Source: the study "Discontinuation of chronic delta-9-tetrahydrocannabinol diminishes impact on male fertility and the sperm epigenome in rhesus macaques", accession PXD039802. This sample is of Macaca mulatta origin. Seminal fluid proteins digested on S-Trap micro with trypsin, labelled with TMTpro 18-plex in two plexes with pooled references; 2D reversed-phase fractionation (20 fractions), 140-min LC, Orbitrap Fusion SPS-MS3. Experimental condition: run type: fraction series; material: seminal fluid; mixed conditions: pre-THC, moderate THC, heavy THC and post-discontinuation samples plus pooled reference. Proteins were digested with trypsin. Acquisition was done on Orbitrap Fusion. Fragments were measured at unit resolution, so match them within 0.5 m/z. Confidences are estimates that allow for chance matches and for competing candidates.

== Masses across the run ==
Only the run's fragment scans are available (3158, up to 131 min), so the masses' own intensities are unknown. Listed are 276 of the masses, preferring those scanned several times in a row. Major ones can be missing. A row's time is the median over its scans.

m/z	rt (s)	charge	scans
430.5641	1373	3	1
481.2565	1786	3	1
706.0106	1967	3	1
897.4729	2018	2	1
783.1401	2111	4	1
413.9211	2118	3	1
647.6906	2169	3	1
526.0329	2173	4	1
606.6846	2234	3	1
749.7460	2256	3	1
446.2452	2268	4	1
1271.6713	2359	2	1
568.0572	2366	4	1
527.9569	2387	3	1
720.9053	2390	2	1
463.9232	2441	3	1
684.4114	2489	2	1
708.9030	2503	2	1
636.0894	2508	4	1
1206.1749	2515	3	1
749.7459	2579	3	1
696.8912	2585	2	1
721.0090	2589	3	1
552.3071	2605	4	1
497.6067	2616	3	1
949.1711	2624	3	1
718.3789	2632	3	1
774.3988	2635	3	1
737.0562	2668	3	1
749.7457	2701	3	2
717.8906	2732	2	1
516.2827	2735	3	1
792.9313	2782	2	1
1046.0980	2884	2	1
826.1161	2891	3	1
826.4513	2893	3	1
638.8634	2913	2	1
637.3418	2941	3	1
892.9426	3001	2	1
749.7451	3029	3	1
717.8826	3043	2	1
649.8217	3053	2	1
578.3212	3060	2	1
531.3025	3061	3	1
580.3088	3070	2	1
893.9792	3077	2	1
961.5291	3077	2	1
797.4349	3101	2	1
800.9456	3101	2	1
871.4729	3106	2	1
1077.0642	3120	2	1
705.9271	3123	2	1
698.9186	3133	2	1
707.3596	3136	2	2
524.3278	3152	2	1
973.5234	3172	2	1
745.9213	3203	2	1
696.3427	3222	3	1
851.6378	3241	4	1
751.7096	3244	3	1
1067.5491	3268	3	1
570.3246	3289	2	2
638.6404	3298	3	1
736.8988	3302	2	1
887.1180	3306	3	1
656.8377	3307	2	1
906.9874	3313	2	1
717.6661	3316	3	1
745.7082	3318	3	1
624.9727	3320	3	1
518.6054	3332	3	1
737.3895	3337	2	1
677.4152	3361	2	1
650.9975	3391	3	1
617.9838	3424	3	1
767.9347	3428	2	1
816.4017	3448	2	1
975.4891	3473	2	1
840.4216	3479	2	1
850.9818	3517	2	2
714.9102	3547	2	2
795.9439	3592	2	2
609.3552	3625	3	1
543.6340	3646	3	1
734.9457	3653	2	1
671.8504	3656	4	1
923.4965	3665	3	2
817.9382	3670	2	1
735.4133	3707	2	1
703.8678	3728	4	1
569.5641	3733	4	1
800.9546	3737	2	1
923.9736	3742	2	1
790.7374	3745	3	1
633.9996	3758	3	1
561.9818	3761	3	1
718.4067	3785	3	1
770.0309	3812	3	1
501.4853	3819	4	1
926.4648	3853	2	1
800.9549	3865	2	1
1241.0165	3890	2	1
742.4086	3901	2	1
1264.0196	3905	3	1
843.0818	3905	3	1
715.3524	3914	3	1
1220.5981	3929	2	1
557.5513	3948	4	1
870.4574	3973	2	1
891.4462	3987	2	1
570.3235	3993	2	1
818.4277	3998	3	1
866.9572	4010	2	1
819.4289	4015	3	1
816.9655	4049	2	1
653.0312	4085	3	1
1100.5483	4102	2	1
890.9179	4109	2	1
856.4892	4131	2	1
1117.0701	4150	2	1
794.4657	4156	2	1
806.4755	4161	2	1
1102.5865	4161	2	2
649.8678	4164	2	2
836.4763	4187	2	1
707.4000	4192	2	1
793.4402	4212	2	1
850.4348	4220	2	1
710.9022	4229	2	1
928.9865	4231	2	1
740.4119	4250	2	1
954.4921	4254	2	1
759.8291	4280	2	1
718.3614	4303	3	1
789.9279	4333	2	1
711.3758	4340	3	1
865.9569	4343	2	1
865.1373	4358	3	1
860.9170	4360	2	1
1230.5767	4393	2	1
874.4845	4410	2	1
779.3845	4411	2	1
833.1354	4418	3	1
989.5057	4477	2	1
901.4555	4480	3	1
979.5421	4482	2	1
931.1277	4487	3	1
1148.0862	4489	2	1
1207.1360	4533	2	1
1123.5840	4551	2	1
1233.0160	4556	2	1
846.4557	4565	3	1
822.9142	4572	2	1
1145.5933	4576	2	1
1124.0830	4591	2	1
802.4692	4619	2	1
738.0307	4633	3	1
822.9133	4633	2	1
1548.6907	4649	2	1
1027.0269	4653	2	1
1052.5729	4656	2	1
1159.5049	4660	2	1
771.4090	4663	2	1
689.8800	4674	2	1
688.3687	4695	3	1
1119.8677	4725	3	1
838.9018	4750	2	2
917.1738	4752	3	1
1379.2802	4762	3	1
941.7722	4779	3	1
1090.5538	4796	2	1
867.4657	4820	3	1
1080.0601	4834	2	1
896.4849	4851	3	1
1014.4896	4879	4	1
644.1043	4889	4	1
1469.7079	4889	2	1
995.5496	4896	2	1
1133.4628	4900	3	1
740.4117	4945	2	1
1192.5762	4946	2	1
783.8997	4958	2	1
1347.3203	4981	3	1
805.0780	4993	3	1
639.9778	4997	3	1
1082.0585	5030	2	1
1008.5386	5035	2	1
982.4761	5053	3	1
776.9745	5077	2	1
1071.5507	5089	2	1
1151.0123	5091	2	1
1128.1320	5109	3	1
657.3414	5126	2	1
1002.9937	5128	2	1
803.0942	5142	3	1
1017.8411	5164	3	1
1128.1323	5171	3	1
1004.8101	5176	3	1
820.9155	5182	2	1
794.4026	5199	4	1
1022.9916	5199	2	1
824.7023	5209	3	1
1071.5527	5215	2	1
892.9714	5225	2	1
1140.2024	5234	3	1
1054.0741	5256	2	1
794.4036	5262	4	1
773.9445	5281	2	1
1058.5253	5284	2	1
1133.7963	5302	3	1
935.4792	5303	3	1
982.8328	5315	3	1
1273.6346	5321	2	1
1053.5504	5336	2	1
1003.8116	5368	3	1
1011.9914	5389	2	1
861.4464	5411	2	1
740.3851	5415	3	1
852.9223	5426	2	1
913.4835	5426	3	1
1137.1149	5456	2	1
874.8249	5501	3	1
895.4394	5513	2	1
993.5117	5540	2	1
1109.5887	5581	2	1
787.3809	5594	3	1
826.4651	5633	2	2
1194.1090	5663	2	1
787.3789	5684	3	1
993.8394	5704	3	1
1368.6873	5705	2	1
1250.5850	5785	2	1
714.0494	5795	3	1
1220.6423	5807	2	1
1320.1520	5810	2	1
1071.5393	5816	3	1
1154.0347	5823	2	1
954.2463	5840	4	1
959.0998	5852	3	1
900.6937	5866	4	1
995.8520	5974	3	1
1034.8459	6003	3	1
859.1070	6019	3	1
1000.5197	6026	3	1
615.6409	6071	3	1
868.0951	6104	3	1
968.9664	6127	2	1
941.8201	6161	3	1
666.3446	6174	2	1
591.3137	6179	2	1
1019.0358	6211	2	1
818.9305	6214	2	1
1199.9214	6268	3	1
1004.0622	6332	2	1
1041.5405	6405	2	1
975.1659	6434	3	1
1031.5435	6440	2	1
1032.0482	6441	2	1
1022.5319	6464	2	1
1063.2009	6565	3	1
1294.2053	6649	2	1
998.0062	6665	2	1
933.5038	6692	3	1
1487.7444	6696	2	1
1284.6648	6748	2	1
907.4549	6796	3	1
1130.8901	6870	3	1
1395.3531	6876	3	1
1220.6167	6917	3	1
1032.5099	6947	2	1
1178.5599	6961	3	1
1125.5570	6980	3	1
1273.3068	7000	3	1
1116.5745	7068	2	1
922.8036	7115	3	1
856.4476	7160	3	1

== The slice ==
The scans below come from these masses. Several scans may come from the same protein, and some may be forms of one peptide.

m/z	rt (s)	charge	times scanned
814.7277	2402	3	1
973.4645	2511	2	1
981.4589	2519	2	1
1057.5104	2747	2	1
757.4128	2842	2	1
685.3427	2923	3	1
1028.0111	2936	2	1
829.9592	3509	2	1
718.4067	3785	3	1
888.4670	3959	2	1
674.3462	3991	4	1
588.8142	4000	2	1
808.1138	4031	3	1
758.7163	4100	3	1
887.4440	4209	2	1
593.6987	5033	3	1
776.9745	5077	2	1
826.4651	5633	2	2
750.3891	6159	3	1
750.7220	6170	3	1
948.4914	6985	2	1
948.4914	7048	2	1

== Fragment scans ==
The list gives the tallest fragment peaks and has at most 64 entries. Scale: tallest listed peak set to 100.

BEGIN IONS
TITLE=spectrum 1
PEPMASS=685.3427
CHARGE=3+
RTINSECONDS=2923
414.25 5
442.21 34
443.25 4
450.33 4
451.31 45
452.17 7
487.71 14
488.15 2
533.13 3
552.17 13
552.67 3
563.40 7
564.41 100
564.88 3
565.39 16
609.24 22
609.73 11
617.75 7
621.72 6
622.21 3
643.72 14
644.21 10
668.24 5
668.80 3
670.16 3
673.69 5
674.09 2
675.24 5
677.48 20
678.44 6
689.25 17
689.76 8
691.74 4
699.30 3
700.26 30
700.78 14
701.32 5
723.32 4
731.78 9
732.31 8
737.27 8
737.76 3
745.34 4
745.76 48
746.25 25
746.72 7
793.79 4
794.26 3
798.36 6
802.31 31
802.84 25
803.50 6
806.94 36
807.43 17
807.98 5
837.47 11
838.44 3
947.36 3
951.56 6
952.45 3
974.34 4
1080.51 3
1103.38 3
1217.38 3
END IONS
Annotated peaks: 451.31: y1; 564.41: y2; 677.48: y3; 837.47: y4; 951.56: y5; 1080.51: y6; 806.94: y10++; 442.21: b1; 699.30: b3; 974.34: b5; 487.71: b5++; 1103.38: b6; 552.17: b6++; 609.24: b7++; 689.25: b8++; 745.76: b9++; 802.31: b10++; 414.25: a1; 443.25: b1 isotope; 452.17: y1 isotope; 838.44: y4 isotope; 952.45: y5 isotope
Hits: {"[+304.2071]-HPC[+57.0215]C[+57.0215]DENC[+57.0215]ILK[+304.2071]": 0.99}
From: Uncharacterized protein (LOC709999, A0A1D5R6E7)

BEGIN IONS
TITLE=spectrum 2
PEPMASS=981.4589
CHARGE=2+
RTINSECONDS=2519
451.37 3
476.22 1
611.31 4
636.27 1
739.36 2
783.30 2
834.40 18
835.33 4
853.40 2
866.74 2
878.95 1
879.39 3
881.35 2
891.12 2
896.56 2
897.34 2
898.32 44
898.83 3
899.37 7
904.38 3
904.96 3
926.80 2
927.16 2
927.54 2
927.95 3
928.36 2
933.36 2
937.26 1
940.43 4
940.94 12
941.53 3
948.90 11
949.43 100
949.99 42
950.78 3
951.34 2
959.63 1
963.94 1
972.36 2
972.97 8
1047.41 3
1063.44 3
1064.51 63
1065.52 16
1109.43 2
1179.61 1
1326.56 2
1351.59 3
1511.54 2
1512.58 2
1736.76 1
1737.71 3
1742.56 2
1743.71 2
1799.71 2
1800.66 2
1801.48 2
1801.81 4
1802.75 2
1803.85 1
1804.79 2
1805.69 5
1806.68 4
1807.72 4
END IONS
Annotated peaks: 451.37: y1; 611.31: y2; 739.36: y3; 853.40: y4; 1064.51: y6; 898.32: b5; 1109.43: b7; 1351.59: b9; 1511.54: b10; 1047.41: y6-NH3; 972.36: prec-H2O++; 1065.52: y6 isotope; 1512.58: b10 isotope
Hits: {"[+304.2071]-GNC[+57.0215]M[+15.9949]DPNNQC[+57.0215]K[+304.2071]": 0.99}
From: Uncharacterized protein (LOC709999, A0A1D5R6E7)

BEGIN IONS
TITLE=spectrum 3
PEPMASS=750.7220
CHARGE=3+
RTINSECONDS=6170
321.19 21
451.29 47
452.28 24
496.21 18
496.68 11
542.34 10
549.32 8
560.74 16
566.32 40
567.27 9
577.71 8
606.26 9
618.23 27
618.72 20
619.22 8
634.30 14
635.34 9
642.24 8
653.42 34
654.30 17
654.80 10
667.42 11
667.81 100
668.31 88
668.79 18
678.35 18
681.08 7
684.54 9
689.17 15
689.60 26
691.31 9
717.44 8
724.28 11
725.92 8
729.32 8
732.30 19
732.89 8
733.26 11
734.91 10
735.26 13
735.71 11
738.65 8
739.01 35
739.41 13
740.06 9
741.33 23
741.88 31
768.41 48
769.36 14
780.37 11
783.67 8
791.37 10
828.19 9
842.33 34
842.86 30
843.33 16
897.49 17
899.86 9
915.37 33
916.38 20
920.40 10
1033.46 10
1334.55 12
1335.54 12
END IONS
Annotated peaks: 451.29: y1; 566.32: y2; 653.42: y3; 768.41: y4; 915.37: y5; 549.32: b2; 678.35: b3; 791.37: b4; 920.40: b5; 560.74: b7++; 618.23: b8++; 1334.55: b9; 667.81: b9++; 741.88: b10++; 842.33: b12++; 732.30: b10-H2O++; 899.86: b13++ or y13++; 567.27: y2 isotope; 654.30: y3 isotope; 769.36: y4 isotope; 916.38: y5 isotope; 1335.54: b9 isotope
Hits: {"[+304.2071]-FPELEAEDVFDSDK[+304.2071] via the M+1 peak": 0.99}
From: Calmin (CLMN, A0A1D5QQ41)

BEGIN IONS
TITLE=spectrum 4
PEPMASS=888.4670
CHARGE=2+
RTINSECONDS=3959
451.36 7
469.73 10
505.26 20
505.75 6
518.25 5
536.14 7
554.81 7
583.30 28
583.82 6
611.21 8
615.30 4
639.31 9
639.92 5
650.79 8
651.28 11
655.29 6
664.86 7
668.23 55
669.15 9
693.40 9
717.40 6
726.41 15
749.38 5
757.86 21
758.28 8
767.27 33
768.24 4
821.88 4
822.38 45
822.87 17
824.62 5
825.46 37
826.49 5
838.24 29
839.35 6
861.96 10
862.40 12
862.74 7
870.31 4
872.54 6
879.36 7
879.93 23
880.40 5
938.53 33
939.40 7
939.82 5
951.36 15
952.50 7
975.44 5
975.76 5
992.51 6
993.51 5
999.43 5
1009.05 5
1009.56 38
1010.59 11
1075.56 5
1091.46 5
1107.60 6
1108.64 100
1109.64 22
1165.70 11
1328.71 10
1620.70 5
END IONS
Annotated peaks: 611.21: y5; 668.23: y6; 767.27: y7; 838.24: y8; 951.36: y9; 518.25: b2; 655.29: b3; 726.41: b4; 825.46: b5; 938.53: b6; 1009.56: b7; 505.26: b7++; 1108.64: b8; 554.81: b8++; 1165.70: b9; 583.30: b9++; 1328.71: b10; 664.86: b10++; 693.40: b11++; 757.86: b12++; 822.38: b13++; 651.28: y6-NH3; 992.51: b7-NH3; 669.15: y6 isotope; 768.24: y7 isotope; 826.49: b5 isotope; 839.35: y8 isotope; 939.40: b6 isotope; 952.50: y9 isotope; 1010.59: b7 isotope; 1109.64: b8 isotope
Hits: {"[+304.2071]-VNHAVLAVGYGEEN": 0.99}
From: Pro-cathepsin H (CTSH, F6R7P5)

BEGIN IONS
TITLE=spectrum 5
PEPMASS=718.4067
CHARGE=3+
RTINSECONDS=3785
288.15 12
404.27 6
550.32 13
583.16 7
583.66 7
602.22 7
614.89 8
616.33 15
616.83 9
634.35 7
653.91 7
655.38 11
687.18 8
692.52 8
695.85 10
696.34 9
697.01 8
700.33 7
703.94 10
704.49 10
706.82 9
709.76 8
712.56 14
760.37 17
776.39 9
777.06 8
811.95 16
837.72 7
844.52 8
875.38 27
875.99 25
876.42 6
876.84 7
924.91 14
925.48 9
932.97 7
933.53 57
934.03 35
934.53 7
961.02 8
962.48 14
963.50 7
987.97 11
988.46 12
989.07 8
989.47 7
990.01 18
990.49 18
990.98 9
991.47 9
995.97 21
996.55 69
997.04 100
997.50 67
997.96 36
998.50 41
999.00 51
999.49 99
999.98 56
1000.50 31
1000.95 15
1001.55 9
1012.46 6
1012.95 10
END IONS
Annotated peaks: 288.15: y2; 602.22: y5; 844.52: y7; 695.85: y9++; 760.37: y10++; 875.38: y12++; 404.27: b1; 634.35: b3; 655.38: b6++; 776.39: b8++; 811.95: b9++; 933.53: b11++; 990.01: b12++; 616.33: b3-H2O; 712.56: prec-H2O+++
Hits: {"[+304.2071]-VTEENK[+304.2071]ELANELR": 0.85}
From: Thrombospondin-1 (THBS1, F6WIY2)

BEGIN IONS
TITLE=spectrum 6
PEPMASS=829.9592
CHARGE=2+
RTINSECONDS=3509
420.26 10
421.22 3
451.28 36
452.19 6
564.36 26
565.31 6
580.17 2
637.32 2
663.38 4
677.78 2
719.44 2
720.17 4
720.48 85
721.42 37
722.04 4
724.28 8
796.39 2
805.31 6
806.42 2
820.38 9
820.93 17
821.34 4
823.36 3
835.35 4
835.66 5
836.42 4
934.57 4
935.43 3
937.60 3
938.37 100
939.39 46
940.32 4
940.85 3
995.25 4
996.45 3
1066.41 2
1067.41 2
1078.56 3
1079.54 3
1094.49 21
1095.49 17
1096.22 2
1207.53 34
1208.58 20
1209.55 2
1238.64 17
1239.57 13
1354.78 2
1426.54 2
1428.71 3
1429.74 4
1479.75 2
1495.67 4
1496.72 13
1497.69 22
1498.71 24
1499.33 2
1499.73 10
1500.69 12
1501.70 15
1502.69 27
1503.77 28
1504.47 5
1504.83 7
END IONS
Annotated peaks: 451.28: y1; 564.36: y2; 663.38: y3; 720.48: y4; 835.35: y5; 934.57: y6; 1078.56: y8; 1238.64: y9; 420.26: b1; 580.17: b2; 637.32: b3; 724.28: b4; 823.36: b5; 938.37: b6; 1094.49: b8; 1207.53: b9; 805.31: b5-H2O; 820.38: prec-H2O++; 421.22: b1 isotope; 452.19: y1 isotope; 565.31: y2 isotope; 721.42: y4 isotope; 806.42: b5-H2O isotope; 939.39: b6 isotope; 1079.54: y8 isotope; 1095.49: b8 isotope; 1208.58: b9 isotope; 1239.57: y9 isotope
Hits: {"[+304.2071]-DC[+57.0215]GSVDGVIK[+304.2071] via the M+1 peak": 0.90}
From: NPC intracellular cholesterol transporter 2 (NPC2, I0FNJ1)

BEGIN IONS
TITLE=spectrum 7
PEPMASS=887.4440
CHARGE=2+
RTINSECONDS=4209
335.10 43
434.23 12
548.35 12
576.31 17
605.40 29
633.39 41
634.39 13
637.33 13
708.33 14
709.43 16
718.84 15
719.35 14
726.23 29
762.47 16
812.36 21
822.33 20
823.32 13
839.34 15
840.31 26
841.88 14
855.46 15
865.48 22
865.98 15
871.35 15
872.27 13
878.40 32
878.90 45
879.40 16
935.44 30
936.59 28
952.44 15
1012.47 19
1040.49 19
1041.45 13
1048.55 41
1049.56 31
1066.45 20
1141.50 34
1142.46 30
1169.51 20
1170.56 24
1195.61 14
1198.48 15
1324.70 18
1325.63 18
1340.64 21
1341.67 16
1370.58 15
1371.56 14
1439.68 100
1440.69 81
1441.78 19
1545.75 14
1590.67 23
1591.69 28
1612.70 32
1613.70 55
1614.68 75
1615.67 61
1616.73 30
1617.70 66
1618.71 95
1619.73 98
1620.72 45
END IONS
Annotated peaks: 335.10: y2; 726.23: y5; 839.34: y6; 952.44: y7; 1066.45: y8; 637.33: b4; 708.33: b5; 935.44: b7; 1048.55: b8; 1195.61: b9; 1324.70: b10; 1439.68: b11; 822.33: b6 or y6-NH3; 878.40: prec-H2O++; 1049.56: b8 isotope; 1440.69: b11 isotope
Hits: {"[+304.2071]-GSSTANLIFEDC[+57.0215]R": 0.99}
From: Short-chain specific acyl-CoA dehydrogenase, mitochondrial (ACADS, F7BL23)

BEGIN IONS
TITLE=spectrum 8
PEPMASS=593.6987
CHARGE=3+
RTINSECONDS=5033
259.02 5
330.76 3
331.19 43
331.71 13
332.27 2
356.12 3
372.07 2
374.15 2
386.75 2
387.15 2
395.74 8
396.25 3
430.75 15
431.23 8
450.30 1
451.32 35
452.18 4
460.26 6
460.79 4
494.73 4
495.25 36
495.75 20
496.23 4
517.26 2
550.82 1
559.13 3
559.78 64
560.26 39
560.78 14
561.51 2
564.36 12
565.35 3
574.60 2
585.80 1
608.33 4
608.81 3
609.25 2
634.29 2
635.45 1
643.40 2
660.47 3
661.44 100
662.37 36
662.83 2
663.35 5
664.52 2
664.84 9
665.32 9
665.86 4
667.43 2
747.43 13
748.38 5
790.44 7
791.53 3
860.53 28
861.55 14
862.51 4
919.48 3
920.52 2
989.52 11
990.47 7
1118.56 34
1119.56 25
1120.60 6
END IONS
Annotated peaks: 451.32: y1; 564.36: y2; 661.44: y3; 331.19: y3++; 790.44: y4; 395.74: y4++; 919.48: y5; 460.26: y5++; 634.29: b3; 747.43: b4; 860.53: b5; 430.75: b5++; 989.52: b6; 495.25: b6++; 1118.56: b7; 559.78: b7++; 608.33: b8++; 664.84: b9++; 643.40: y3-H2O; 452.18: y1 isotope; 565.35: y2 isotope; 635.45: b3 isotope; 662.37: y3 isotope; 748.38: b4 isotope; 791.53: y4 isotope; 861.55: b5 isotope; 920.52: y5 isotope; 990.47: b6 isotope; 1119.56: b7 isotope
Hits: {"[+304.2071]-TVELIEEPIK[+304.2071]": 0.99}
From: Beta-mannosidase (MANBA, A0A1D5QDB9)

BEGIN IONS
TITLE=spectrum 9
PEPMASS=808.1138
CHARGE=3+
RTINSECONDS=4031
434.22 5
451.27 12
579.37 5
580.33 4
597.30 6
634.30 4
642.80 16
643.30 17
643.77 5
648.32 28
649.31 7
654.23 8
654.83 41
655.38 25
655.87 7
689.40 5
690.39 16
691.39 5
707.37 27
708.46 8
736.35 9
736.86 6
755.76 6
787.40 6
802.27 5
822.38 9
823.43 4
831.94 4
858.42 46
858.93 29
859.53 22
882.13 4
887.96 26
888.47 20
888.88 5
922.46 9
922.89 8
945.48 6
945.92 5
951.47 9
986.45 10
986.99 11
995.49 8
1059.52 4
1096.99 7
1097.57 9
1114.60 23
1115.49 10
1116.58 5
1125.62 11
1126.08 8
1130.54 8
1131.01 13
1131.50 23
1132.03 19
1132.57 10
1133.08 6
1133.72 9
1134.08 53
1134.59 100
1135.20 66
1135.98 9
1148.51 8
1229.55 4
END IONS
Annotated peaks: 451.27: y1; 579.37: y2; 707.37: y3; 822.38: y4; 951.47: y5; 1114.60: y6; 1229.55: y7; 887.96: y9++; 945.48: y10++; 648.32: b3; 597.30: b5++; 654.83: b6++; 736.35: b7++; 858.42: b9++; 922.46: b10++; 689.40: y3-H2O; 690.39: y3-NH3; 802.27: prec-H2O+++; 649.31: b3 isotope; 691.39: y3-NH3 isotope; 708.46: y3 isotope; 823.43: y4 isotope; 1115.49: y6 isotope
Hits: {"[+304.2071]-EVDLK[+304.2071]DYEDQQK[+304.2071]": 0.99}
From: Fibrinogen alpha chain (EGK_16176, G7MS63)

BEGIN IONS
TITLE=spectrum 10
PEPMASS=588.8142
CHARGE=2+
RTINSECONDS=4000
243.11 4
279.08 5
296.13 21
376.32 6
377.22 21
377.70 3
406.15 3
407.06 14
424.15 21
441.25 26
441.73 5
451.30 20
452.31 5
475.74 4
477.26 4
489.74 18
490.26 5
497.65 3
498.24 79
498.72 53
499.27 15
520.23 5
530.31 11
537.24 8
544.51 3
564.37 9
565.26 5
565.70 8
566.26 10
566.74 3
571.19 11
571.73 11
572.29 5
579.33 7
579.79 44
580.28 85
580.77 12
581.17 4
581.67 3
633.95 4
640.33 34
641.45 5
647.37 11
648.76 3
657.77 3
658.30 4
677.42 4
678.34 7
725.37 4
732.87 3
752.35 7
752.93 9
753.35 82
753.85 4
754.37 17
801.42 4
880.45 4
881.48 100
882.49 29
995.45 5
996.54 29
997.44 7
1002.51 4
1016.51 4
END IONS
Annotated peaks: 296.13: y2; 424.15: y3; 537.24: y4; 801.42: y6; 376.32: b1; 477.26: b2; 640.33: b3; 753.35: b4; 881.48: b5; 995.45: b6; 279.08: y2-NH3; 406.15: y3-H2O; 407.06: y3-NH3; 520.23: y4-NH3; 725.37: a4; 579.79: prec-H2O++; 641.45: b3 isotope; 882.49: b5 isotope
Hits: {"[+304.2071]-ATYIQNY": 0.99}
From: Di-N-acetylchitobiase (EGK_21572, G8F195)

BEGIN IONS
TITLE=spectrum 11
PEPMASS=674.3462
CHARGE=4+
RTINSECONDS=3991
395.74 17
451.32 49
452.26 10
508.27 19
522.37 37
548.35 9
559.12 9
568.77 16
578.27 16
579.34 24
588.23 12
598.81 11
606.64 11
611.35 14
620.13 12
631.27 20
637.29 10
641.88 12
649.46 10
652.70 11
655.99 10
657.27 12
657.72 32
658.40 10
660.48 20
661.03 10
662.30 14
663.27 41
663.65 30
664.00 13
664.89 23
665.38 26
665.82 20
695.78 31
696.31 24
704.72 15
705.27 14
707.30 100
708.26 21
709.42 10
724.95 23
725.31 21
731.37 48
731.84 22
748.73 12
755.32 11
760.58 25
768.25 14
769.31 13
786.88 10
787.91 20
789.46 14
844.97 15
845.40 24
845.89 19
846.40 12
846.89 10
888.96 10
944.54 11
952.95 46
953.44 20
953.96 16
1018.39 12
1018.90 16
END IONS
Annotated peaks: 451.32: y1; 522.37: y2; 695.78: y9++; 731.37: y10++; 787.91: y11++; 845.40: y12++; 888.96: y13++; 663.65: y15+++; 578.27: b3; 707.30: b4; 952.95: b15++; 1018.39: b16++; 452.26: y1 isotope; 708.26: b4 isotope
Hits: {"[+304.2071]-DSAEPNSDLAESIRDMHAK[+304.2071]": 0.99}
From: Superoxide dismutase [Cu-Zn] (SOD3, F7H9D9)

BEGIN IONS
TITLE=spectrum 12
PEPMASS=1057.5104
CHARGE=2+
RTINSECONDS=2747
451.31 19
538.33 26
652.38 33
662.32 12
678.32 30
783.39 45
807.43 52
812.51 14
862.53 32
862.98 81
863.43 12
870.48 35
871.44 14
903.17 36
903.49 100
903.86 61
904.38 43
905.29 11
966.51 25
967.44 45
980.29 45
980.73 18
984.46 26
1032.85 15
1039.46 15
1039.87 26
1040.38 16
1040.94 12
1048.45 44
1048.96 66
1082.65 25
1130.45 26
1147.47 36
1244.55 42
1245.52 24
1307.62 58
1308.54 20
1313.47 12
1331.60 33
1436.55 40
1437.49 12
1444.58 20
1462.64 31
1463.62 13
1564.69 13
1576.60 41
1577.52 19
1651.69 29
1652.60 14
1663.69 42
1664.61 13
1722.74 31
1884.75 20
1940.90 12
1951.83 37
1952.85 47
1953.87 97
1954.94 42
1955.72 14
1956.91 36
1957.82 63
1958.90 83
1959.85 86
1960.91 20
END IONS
Annotated peaks: 451.31: y1; 538.33: y2; 652.38: y3; 783.39: y4; 870.48: y5; 984.46: y6; 1147.47: y7; 1307.62: y8; 1436.55: y9; 1564.69: y10; 1651.69: y11; 1722.74: y12; 678.32: b4; 807.43: b5; 967.44: b6; 1130.45: b7; 1244.55: b8; 1331.60: b9; 1462.64: b10; 1576.60: b11; 1663.69: b12; 966.51: y6-H2O; 1313.47: b9-H2O; 1444.58: b10-H2O; 1048.96: prec-H2O++; 871.44: y5 isotope; 1245.52: b8 isotope; 1308.54: y8 isotope; 1437.49: y9 isotope; 1463.62: b10 isotope; 1577.52: b11 isotope; 1652.60: y11 isotope; 1664.61: b12 isotope
Hits: {"[+304.2071]-SASQEC[+57.0215]YNSMNSK[+304.2071]": 0.99}
From: Uncharacterized protein (LOC709999, A0A1D5R6E7)

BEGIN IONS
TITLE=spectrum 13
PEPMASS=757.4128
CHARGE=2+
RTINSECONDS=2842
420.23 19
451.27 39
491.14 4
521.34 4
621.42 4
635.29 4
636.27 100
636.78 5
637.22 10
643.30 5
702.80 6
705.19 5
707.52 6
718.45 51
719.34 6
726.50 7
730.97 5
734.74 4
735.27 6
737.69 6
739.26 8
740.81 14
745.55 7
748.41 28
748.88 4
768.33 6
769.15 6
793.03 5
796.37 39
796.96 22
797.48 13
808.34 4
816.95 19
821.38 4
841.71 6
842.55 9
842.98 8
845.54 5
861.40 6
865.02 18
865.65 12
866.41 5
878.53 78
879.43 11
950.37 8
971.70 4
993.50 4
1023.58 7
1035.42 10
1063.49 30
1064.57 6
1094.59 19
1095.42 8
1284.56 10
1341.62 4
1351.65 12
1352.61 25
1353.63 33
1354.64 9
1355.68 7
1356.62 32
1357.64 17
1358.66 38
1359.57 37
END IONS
Annotated peaks: 451.27: y1; 621.42: y3; 718.45: y4; 878.53: y5; 993.50: y6; 1094.59: y7; 420.23: b1; 521.34: b2; 636.27: b3; 796.37: b4; 950.37: b6; 1063.49: b7; 861.40: y5-NH3; 768.33: a4; 748.41: prec-H2O++; 719.34: y4 isotope; 879.43: y5 isotope; 1064.57: b7 isotope; 1095.42: y7 isotope
Hits: {"[+304.2071]-DTDC[+57.0215]PGIK[+304.2071]": 0.99}
From: WAP four-disulfide core domain protein 5 (PI3, A0A5F8AMF6)

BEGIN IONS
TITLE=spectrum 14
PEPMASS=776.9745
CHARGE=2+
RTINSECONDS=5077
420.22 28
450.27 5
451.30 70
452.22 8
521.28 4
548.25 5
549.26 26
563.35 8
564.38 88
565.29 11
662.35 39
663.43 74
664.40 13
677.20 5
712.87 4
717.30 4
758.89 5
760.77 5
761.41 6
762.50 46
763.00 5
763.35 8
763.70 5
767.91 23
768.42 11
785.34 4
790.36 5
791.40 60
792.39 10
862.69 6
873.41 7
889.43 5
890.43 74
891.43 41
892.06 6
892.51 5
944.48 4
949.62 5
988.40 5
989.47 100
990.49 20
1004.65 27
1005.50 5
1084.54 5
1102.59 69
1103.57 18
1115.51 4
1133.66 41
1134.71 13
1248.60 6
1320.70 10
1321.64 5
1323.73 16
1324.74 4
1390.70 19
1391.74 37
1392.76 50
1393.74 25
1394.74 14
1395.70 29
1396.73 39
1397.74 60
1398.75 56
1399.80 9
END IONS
Annotated peaks: 451.30: y1; 564.38: y2; 663.43: y3; 762.50: y4; 1004.65: y6; 1133.66: y7; 420.22: b1; 549.26: b2; 662.35: b3; 791.40: b4; 890.43: b5; 989.47: b6; 1102.59: b7; 1084.54: b7-H2O; 521.28: a2; 767.91: prec-H2O++; 452.22: y1 isotope; 565.29: y2 isotope; 664.40: y3 isotope; 792.39: b4 isotope; 990.49: b6 isotope; 1005.50: y6 isotope; 1103.57: b7 isotope; 1134.71: y7 isotope
Hits: {"[+304.2071]-DELEVVLK[+304.2071]": 0.99}
From: Neprilysin (MME, F7H3Y6)

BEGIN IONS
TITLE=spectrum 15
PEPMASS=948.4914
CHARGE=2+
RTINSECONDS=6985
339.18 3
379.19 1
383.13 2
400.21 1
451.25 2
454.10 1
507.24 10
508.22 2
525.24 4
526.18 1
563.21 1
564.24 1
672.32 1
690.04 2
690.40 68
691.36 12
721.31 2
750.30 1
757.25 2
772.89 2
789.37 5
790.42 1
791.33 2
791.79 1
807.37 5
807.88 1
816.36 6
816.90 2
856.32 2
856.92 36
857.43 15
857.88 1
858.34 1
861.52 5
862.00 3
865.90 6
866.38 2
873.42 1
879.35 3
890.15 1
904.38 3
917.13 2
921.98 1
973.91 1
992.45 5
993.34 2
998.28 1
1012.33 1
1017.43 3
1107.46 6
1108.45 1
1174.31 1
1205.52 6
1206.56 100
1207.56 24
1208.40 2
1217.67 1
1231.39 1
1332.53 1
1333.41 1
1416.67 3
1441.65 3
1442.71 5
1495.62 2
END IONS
Annotated peaks: 690.40: y6; 789.37: y7; 904.38: y8; 1017.43: y9; 879.35: b5; 992.45: b6; 1107.46: b7; 1206.56: b8; 1416.67: b10; 1442.71: y13-H2O; 861.52: b5-H2O; 691.36: y6 isotope; 790.42: y7 isotope; 993.34: b6 isotope; 1108.45: b7 isotope; 1207.56: b8 isotope
Hits: {"[+304.2071]-MENAELDVPIQSVF": 0.99}
From: Thrombospondin-1 (THBS1, F6WIY2)

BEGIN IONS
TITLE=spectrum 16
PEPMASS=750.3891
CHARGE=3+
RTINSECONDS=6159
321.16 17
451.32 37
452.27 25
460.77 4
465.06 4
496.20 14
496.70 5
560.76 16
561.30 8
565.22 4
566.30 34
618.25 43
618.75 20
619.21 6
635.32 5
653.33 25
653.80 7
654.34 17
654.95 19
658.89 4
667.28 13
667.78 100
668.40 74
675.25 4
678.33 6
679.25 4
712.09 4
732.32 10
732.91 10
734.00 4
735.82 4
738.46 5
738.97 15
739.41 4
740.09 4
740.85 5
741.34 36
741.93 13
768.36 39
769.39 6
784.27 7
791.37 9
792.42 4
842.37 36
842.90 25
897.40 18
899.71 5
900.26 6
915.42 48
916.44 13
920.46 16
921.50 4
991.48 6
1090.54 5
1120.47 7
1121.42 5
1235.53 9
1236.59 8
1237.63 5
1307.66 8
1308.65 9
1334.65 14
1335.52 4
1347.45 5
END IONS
Annotated peaks: 451.32: y1; 566.30: y2; 653.33: y3; 768.36: y4; 915.42: y5; 565.22: y7++; 678.33: b3; 791.37: b4; 920.46: b5; 991.48: b6; 496.20: b6++; 1120.47: b7; 560.76: b7++; 1235.53: b8; 618.25: b8++; 1334.65: b9; 667.78: b9++; 741.34: b10++; 842.37: b12++; 635.32: y3-H2O; 897.40: y5-H2O; 658.89: b9-H2O++; 732.32: b10-H2O++; 769.39: y4 isotope; 792.42: b4 isotope; 916.44: y5 isotope; 921.50: b5 isotope; 1121.42: b7 isotope; 1236.59: b8 isotope; 1335.52: b9 isotope
Hits: {"[+304.2071]-FPELEAEDVFDSDK[+304.2071]": 0.99}
From: Calmin (CLMN, A0A1D5QQ41)

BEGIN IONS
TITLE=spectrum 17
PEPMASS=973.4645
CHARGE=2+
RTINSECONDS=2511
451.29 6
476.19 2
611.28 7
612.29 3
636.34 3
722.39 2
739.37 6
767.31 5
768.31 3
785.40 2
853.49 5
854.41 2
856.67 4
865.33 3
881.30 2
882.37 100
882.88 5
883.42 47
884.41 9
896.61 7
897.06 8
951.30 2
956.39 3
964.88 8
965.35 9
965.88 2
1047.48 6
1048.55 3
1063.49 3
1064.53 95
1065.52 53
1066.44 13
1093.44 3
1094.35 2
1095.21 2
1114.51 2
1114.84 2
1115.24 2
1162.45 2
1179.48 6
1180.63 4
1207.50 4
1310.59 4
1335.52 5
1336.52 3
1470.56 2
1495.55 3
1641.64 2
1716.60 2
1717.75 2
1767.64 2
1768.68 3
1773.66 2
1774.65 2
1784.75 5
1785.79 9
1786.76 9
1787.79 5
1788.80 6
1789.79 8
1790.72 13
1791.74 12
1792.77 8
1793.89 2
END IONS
Compared with scan 2, the neutral mass is about 15.99 Da lighter. Shared peaks include scan 2's y1, y2, y4 and y6. Shifted by that mass: that scan's b5 to 882.37, b7 to 1093.44, b9 to 1335.52, b10 to 1495.55.
Annotated peaks: 451.29: y1; 611.28: y2; 853.49: y4; 1064.53: y6; 1310.59: y8; 1470.56: y9; 476.19: b2; 636.34: b3; 767.31: b4; 882.37: b5; 1093.44: b7; 1207.50: b8; 1335.52: b9; 1495.55: b10; 722.39: y3-NH3; 1047.48: y6-NH3; 865.33: b5-NH3; 965.35: prec-NH3++; 612.29: y2 isotope; 768.31: b4 isotope; 1048.55: y6-NH3 isotope; 1065.52: y6 isotope; 1094.35: b7 isotope; 1336.52: b9 isotope
Hits: {"[+304.2071]-GNC[+57.0215]MDPNNQC[+57.0215]K[+304.2071]": 0.99}
From: Uncharacterized protein (LOC709999, A0A1D5R6E7)

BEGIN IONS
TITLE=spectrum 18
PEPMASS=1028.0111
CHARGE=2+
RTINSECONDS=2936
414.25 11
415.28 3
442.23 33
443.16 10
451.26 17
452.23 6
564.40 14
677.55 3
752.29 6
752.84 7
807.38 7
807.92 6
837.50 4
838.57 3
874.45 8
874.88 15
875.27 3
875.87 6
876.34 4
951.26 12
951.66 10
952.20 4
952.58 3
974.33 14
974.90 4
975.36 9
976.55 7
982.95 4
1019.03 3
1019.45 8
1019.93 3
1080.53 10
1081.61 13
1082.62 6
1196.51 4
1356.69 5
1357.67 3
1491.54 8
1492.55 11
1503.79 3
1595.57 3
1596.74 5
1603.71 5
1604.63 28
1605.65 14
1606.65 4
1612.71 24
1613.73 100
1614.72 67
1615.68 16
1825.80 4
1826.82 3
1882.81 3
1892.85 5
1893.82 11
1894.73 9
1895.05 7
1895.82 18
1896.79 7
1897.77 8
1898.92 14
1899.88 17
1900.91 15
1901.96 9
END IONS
Compared with scan 1, this peptide measures about 1.00 Da heavier. Shared peaks include that scan's b1, b5, y1, y2, y3, y4 and y10++.
Annotated peaks: 451.26: y1; 564.40: y2; 677.55: y3; 837.50: y4; 1081.61: y6; 1196.51: y7; 1356.69: y8; 1613.73: y10; 807.38: y10++; 442.23: b1; 974.33: b5; 1491.54: b9; 1604.63: b10; 1596.74: y10-NH3; 414.25: a1; 1019.03: prec-H2O++; 443.16: b1 isotope; 452.23: y1 isotope; 1082.62: y6 isotope; 1357.67: y8 isotope; 1605.65: b10 isotope; 1614.72: y10 isotope
Hits: {"[+304.2071]-HPC[+57.0215]C[+57.0215]DEN[+0.9840]C[+57.0215]ILK[+304.2071]": 0.80, "[+304.2071]-HPC[+57.0215]C[+57.0215]DENC[+57.0215]ILK[+304.2071] via the M+1 peak": 0.10}
Deamidation and a 13C precursor both add about 1 Da.
From: Uncharacterized protein (LOC709999, A0A1D5R6E7)

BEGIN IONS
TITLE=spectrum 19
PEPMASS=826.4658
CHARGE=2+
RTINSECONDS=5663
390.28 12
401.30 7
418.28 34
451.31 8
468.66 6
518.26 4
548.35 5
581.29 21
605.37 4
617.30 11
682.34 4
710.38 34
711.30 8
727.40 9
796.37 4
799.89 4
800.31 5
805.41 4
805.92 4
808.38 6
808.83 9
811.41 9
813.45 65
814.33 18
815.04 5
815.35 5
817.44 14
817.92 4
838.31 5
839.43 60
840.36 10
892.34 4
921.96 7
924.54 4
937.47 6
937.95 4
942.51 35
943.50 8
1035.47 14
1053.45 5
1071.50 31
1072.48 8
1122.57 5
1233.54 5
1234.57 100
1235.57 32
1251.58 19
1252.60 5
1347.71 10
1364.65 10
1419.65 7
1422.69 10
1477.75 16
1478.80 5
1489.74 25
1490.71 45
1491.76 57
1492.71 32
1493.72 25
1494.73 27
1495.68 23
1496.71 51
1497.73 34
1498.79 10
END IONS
Annotated peaks: 401.30: y3; 617.30: y5; 813.45: y7; 942.51: y8; 1071.50: y9; 1234.57: y10; 418.28: b1; 581.29: b2; 710.38: b3; 839.43: b4; 1035.47: b6; 1122.57: b7; 1251.58: b8; 1364.65: b9; 1477.75: b10; 796.37: y7-NH3; 924.54: y8-H2O; 1053.45: y9-H2O; 1233.54: b8-H2O; 390.28: a1; 682.34: a3; 811.41: a4; 817.44: prec-H2O++; 711.30: b3 isotope; 814.33: y7 isotope; 840.36: b4 isotope; 943.50: y8 isotope; 1072.48: y9 isotope; 1235.57: y10 isotope; 1252.60: b8 isotope; 1478.80: b10 isotope
Hits: {"[+304.2071]-LYEEPVSELLR": 0.99}
From: Beta-mannosidase (MANBA, A0A1D5QDB9)

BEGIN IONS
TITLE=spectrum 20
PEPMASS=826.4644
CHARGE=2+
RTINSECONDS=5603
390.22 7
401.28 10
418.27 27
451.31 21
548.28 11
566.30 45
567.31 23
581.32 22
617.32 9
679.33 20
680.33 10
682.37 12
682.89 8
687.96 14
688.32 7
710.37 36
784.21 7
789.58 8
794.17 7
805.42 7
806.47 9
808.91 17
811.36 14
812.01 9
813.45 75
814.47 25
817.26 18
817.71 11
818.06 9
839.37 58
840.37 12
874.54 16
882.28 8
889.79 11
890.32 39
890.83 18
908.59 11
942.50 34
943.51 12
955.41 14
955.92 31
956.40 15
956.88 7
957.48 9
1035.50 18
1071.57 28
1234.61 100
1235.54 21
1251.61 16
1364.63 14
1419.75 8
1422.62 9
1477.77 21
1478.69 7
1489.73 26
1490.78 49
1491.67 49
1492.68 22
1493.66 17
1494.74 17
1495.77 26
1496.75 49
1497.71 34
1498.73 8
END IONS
The same precursor as scan 19. Recurring here: that scan's b9, b10, y3, y5, y7, y8, y9 and y10.
Annotated peaks: 401.28: y3; 617.32: y5; 813.45: y7; 942.50: y8; 1071.57: y9; 1234.61: y10; 418.27: b1; 581.32: b2; 710.37: b3; 839.37: b4; 1035.50: b6; 1251.61: b8; 1364.63: b9; 1477.77: b10; 390.22: a1; 682.37: a3; 811.36: a4; 817.26: prec-H2O++; 814.47: y7 isotope; 840.37: b4 isotope; 943.51: y8 isotope; 1235.54: y10 isotope; 1478.69: b10 isotope
Hits: {"[+304.2071]-LYEEPVSELLR": 0.99}
From: Beta-mannosidase (MANBA, A0A1D5QDB9)

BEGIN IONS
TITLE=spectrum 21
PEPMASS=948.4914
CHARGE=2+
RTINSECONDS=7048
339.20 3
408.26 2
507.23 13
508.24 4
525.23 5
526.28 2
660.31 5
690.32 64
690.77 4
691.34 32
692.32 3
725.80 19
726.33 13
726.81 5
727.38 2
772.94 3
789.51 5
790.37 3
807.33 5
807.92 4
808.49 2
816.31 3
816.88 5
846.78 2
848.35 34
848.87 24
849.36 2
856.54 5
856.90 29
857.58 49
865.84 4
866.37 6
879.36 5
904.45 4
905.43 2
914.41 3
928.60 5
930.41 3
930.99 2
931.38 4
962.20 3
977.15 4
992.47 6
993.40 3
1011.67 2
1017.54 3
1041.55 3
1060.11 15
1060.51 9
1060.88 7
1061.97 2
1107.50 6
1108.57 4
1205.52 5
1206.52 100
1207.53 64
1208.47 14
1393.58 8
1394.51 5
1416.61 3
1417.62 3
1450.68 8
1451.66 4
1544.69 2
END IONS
The same precursor as scan 15. Shared peaks include scan 15's b6, b7, b8, b10, y6, y7, y8 and y9.
Annotated peaks: 690.32: y6; 789.51: y7; 904.45: y8; 1017.54: y9; 879.36: b5; 992.47: b6; 1107.50: b7; 1206.52: b8; 1416.61: b10; 1544.69: b11; 408.26: a1; 790.37: y7 isotope; 905.43: y8 isotope; 993.40: b6 isotope; 1108.57: b7 isotope; 1207.53: b8 isotope
Hits: {"[+304.2071]-MENAELDVPIQSVF": 0.90}
From: Thrombospondin-1 (THBS1, F6WIY2)

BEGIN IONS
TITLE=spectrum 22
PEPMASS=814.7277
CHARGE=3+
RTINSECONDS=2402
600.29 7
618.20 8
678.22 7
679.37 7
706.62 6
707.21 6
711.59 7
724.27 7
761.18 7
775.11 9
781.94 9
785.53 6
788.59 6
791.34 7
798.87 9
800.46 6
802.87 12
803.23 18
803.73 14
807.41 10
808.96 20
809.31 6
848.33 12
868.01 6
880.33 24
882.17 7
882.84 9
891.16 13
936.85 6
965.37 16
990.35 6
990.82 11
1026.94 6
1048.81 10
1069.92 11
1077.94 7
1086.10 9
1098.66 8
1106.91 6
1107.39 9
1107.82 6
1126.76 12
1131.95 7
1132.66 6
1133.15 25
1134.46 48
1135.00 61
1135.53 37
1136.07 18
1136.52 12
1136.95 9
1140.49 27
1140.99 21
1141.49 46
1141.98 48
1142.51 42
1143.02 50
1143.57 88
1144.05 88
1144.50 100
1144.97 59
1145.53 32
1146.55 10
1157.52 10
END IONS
Annotated peaks: 882.84: y12++; 990.82: y14++; 807.41: b5; 1048.81: b13++; 1135.00: b15++; 808.96: prec-H2O+++
Hits: {"[+304.2071]-SASQEC[+57.0215]YNSMNSK[+304.2071]GDR": 0.90}
From: Uncharacterized protein (LOC709999, A0A1D5R6E7)

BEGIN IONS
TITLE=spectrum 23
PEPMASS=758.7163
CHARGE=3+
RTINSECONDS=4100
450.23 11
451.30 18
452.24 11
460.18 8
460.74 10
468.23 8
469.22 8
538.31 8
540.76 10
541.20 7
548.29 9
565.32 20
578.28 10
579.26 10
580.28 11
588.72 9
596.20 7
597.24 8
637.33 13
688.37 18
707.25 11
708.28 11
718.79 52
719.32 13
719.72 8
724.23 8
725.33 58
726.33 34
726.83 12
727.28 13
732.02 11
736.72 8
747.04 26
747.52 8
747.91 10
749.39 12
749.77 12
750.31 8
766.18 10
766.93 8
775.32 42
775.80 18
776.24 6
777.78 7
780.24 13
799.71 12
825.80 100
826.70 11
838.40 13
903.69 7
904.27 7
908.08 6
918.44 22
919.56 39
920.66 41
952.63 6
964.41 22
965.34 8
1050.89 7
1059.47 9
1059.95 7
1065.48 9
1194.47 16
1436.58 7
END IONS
Annotated peaks: 451.30: y1; 565.32: y2; 725.33: y3; 838.40: y4; 540.76: y6++; 580.28: b2; 964.41: b6; 1065.48: b7; 1194.47: b8; 1436.58: b10; 718.79: b10++; 775.32: b11++; 548.29: y2-NH3; 707.25: y3-H2O; 708.28: y3-NH3; 588.72: b8-H2O++; 726.33: y3 isotope; 965.34: b6 isotope
Hits: {"[+304.2071]-DC[+57.0215]IGDVTENQIC[+57.0215]NK[+304.2071]": 0.99}
From: Thrombospondin-1 (THBS1, F6WIY2)

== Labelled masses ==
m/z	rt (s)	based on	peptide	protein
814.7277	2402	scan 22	[+304.2071]-SASQEC[+57.0215]YNSMNSK[+304.2071]GDR	Uncharacterized protein (A0A1D5R6E7)
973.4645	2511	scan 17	[+304.2071]-GNC[+57.0215]MDPNNQC[+57.0215]K[+304.2071]	Uncharacterized protein (A0A1D5R6E7)
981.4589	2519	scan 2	[+304.2071]-GNC[+57.0215]M[+15.9949]DPNNQC[+57.0215]K[+304.2071]	Uncharacterized protein (A0A1D5R6E7)
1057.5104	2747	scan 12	[+304.2071]-SASQEC[+57.0215]YNSMNSK[+304.2071]	Uncharacterized protein (A0A1D5R6E7)
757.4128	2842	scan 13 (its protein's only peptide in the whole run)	[+304.2071]-DTDC[+57.0215]PGIK[+304.2071]	PI3 (rests on one peptide)
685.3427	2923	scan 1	[+304.2071]-HPC[+57.0215]C[+57.0215]DENC[+57.0215]ILK[+304.2071]	Uncharacterized protein (A0A1D5R6E7)
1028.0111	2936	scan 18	[+304.2071]-HPC[+57.0215]C[+57.0215]DEN[+0.9840]C[+57.0215]ILK[+304.2071] (uncertain)	Uncharacterized protein (A0A1D5R6E7)
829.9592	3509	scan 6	[+304.2071]-DC[+57.0215]GSVDGVIK[+304.2071] via the M+1 peak	NPC2
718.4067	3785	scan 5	[+304.2071]-VTEENK[+304.2071]ELANELR	THBS1
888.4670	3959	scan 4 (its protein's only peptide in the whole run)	[+304.2071]-VNHAVLAVGYGEEN	CTSH (rests on one peptide)
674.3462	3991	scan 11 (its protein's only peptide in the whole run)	[+304.2071]-DSAEPNSDLAESIRDMHAK[+304.2071]	SOD3 (rests on one peptide)
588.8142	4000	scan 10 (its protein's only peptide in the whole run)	[+304.2071]-ATYIQNY	Di-N-acetylchitobiase (G8F195) (rests on one peptide)
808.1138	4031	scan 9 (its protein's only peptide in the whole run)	[+304.2071]-EVDLK[+304.2071]DYEDQQK[+304.2071]	Fibrinogen alpha chain (G7MS63) (rests on one peptide)
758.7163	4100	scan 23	[+304.2071]-DC[+57.0215]IGDVTENQIC[+57.0215]NK[+304.2071]	THBS1
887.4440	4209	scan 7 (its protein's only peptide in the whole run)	[+304.2071]-GSSTANLIFEDC[+57.0215]R	ACADS (rests on one peptide)
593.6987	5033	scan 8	[+304.2071]-TVELIEEPIK[+304.2071]	MANBA
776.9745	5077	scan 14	[+304.2071]-DELEVVLK[+304.2071]	MME
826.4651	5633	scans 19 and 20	[+304.2071]-LYEEPVSELLR	MANBA
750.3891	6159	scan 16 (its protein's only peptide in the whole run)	[+304.2071]-FPELEAEDVFDSDK[+304.2071]	CLMN (rests on one peptide)
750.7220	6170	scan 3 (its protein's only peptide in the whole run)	[+304.2071]-FPELEAEDVFDSDK[+304.2071] via the M+1 peak	CLMN (rests on one peptide)
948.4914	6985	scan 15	[+304.2071]-MENAELDVPIQSVF	THBS1
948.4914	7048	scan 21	[+304.2071]-MENAELDVPIQSVF	THBS1

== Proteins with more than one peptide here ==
- Scans 1, 2, 12, 17, 18 and 22: 4 peptides of Uncharacterized protein (LOC709999, A0A1D5R6E7). These scans cover residues 467-477, 541-551 and 560-575 of its 831 residues.
- Scans 5, 15, 21 and 23: 3 peptides of Thrombospondin-1 (THBS1, F6WIY2). These scans cover residues 174-187, 301-313 and 530-543 of its 1170 residues.
- Scans 8, 19 and 20: 2 peptides of Beta-mannosidase (MANBA, A0A1D5QDB9). These scans cover residues 325-334 and 749-759 of its 919 residues.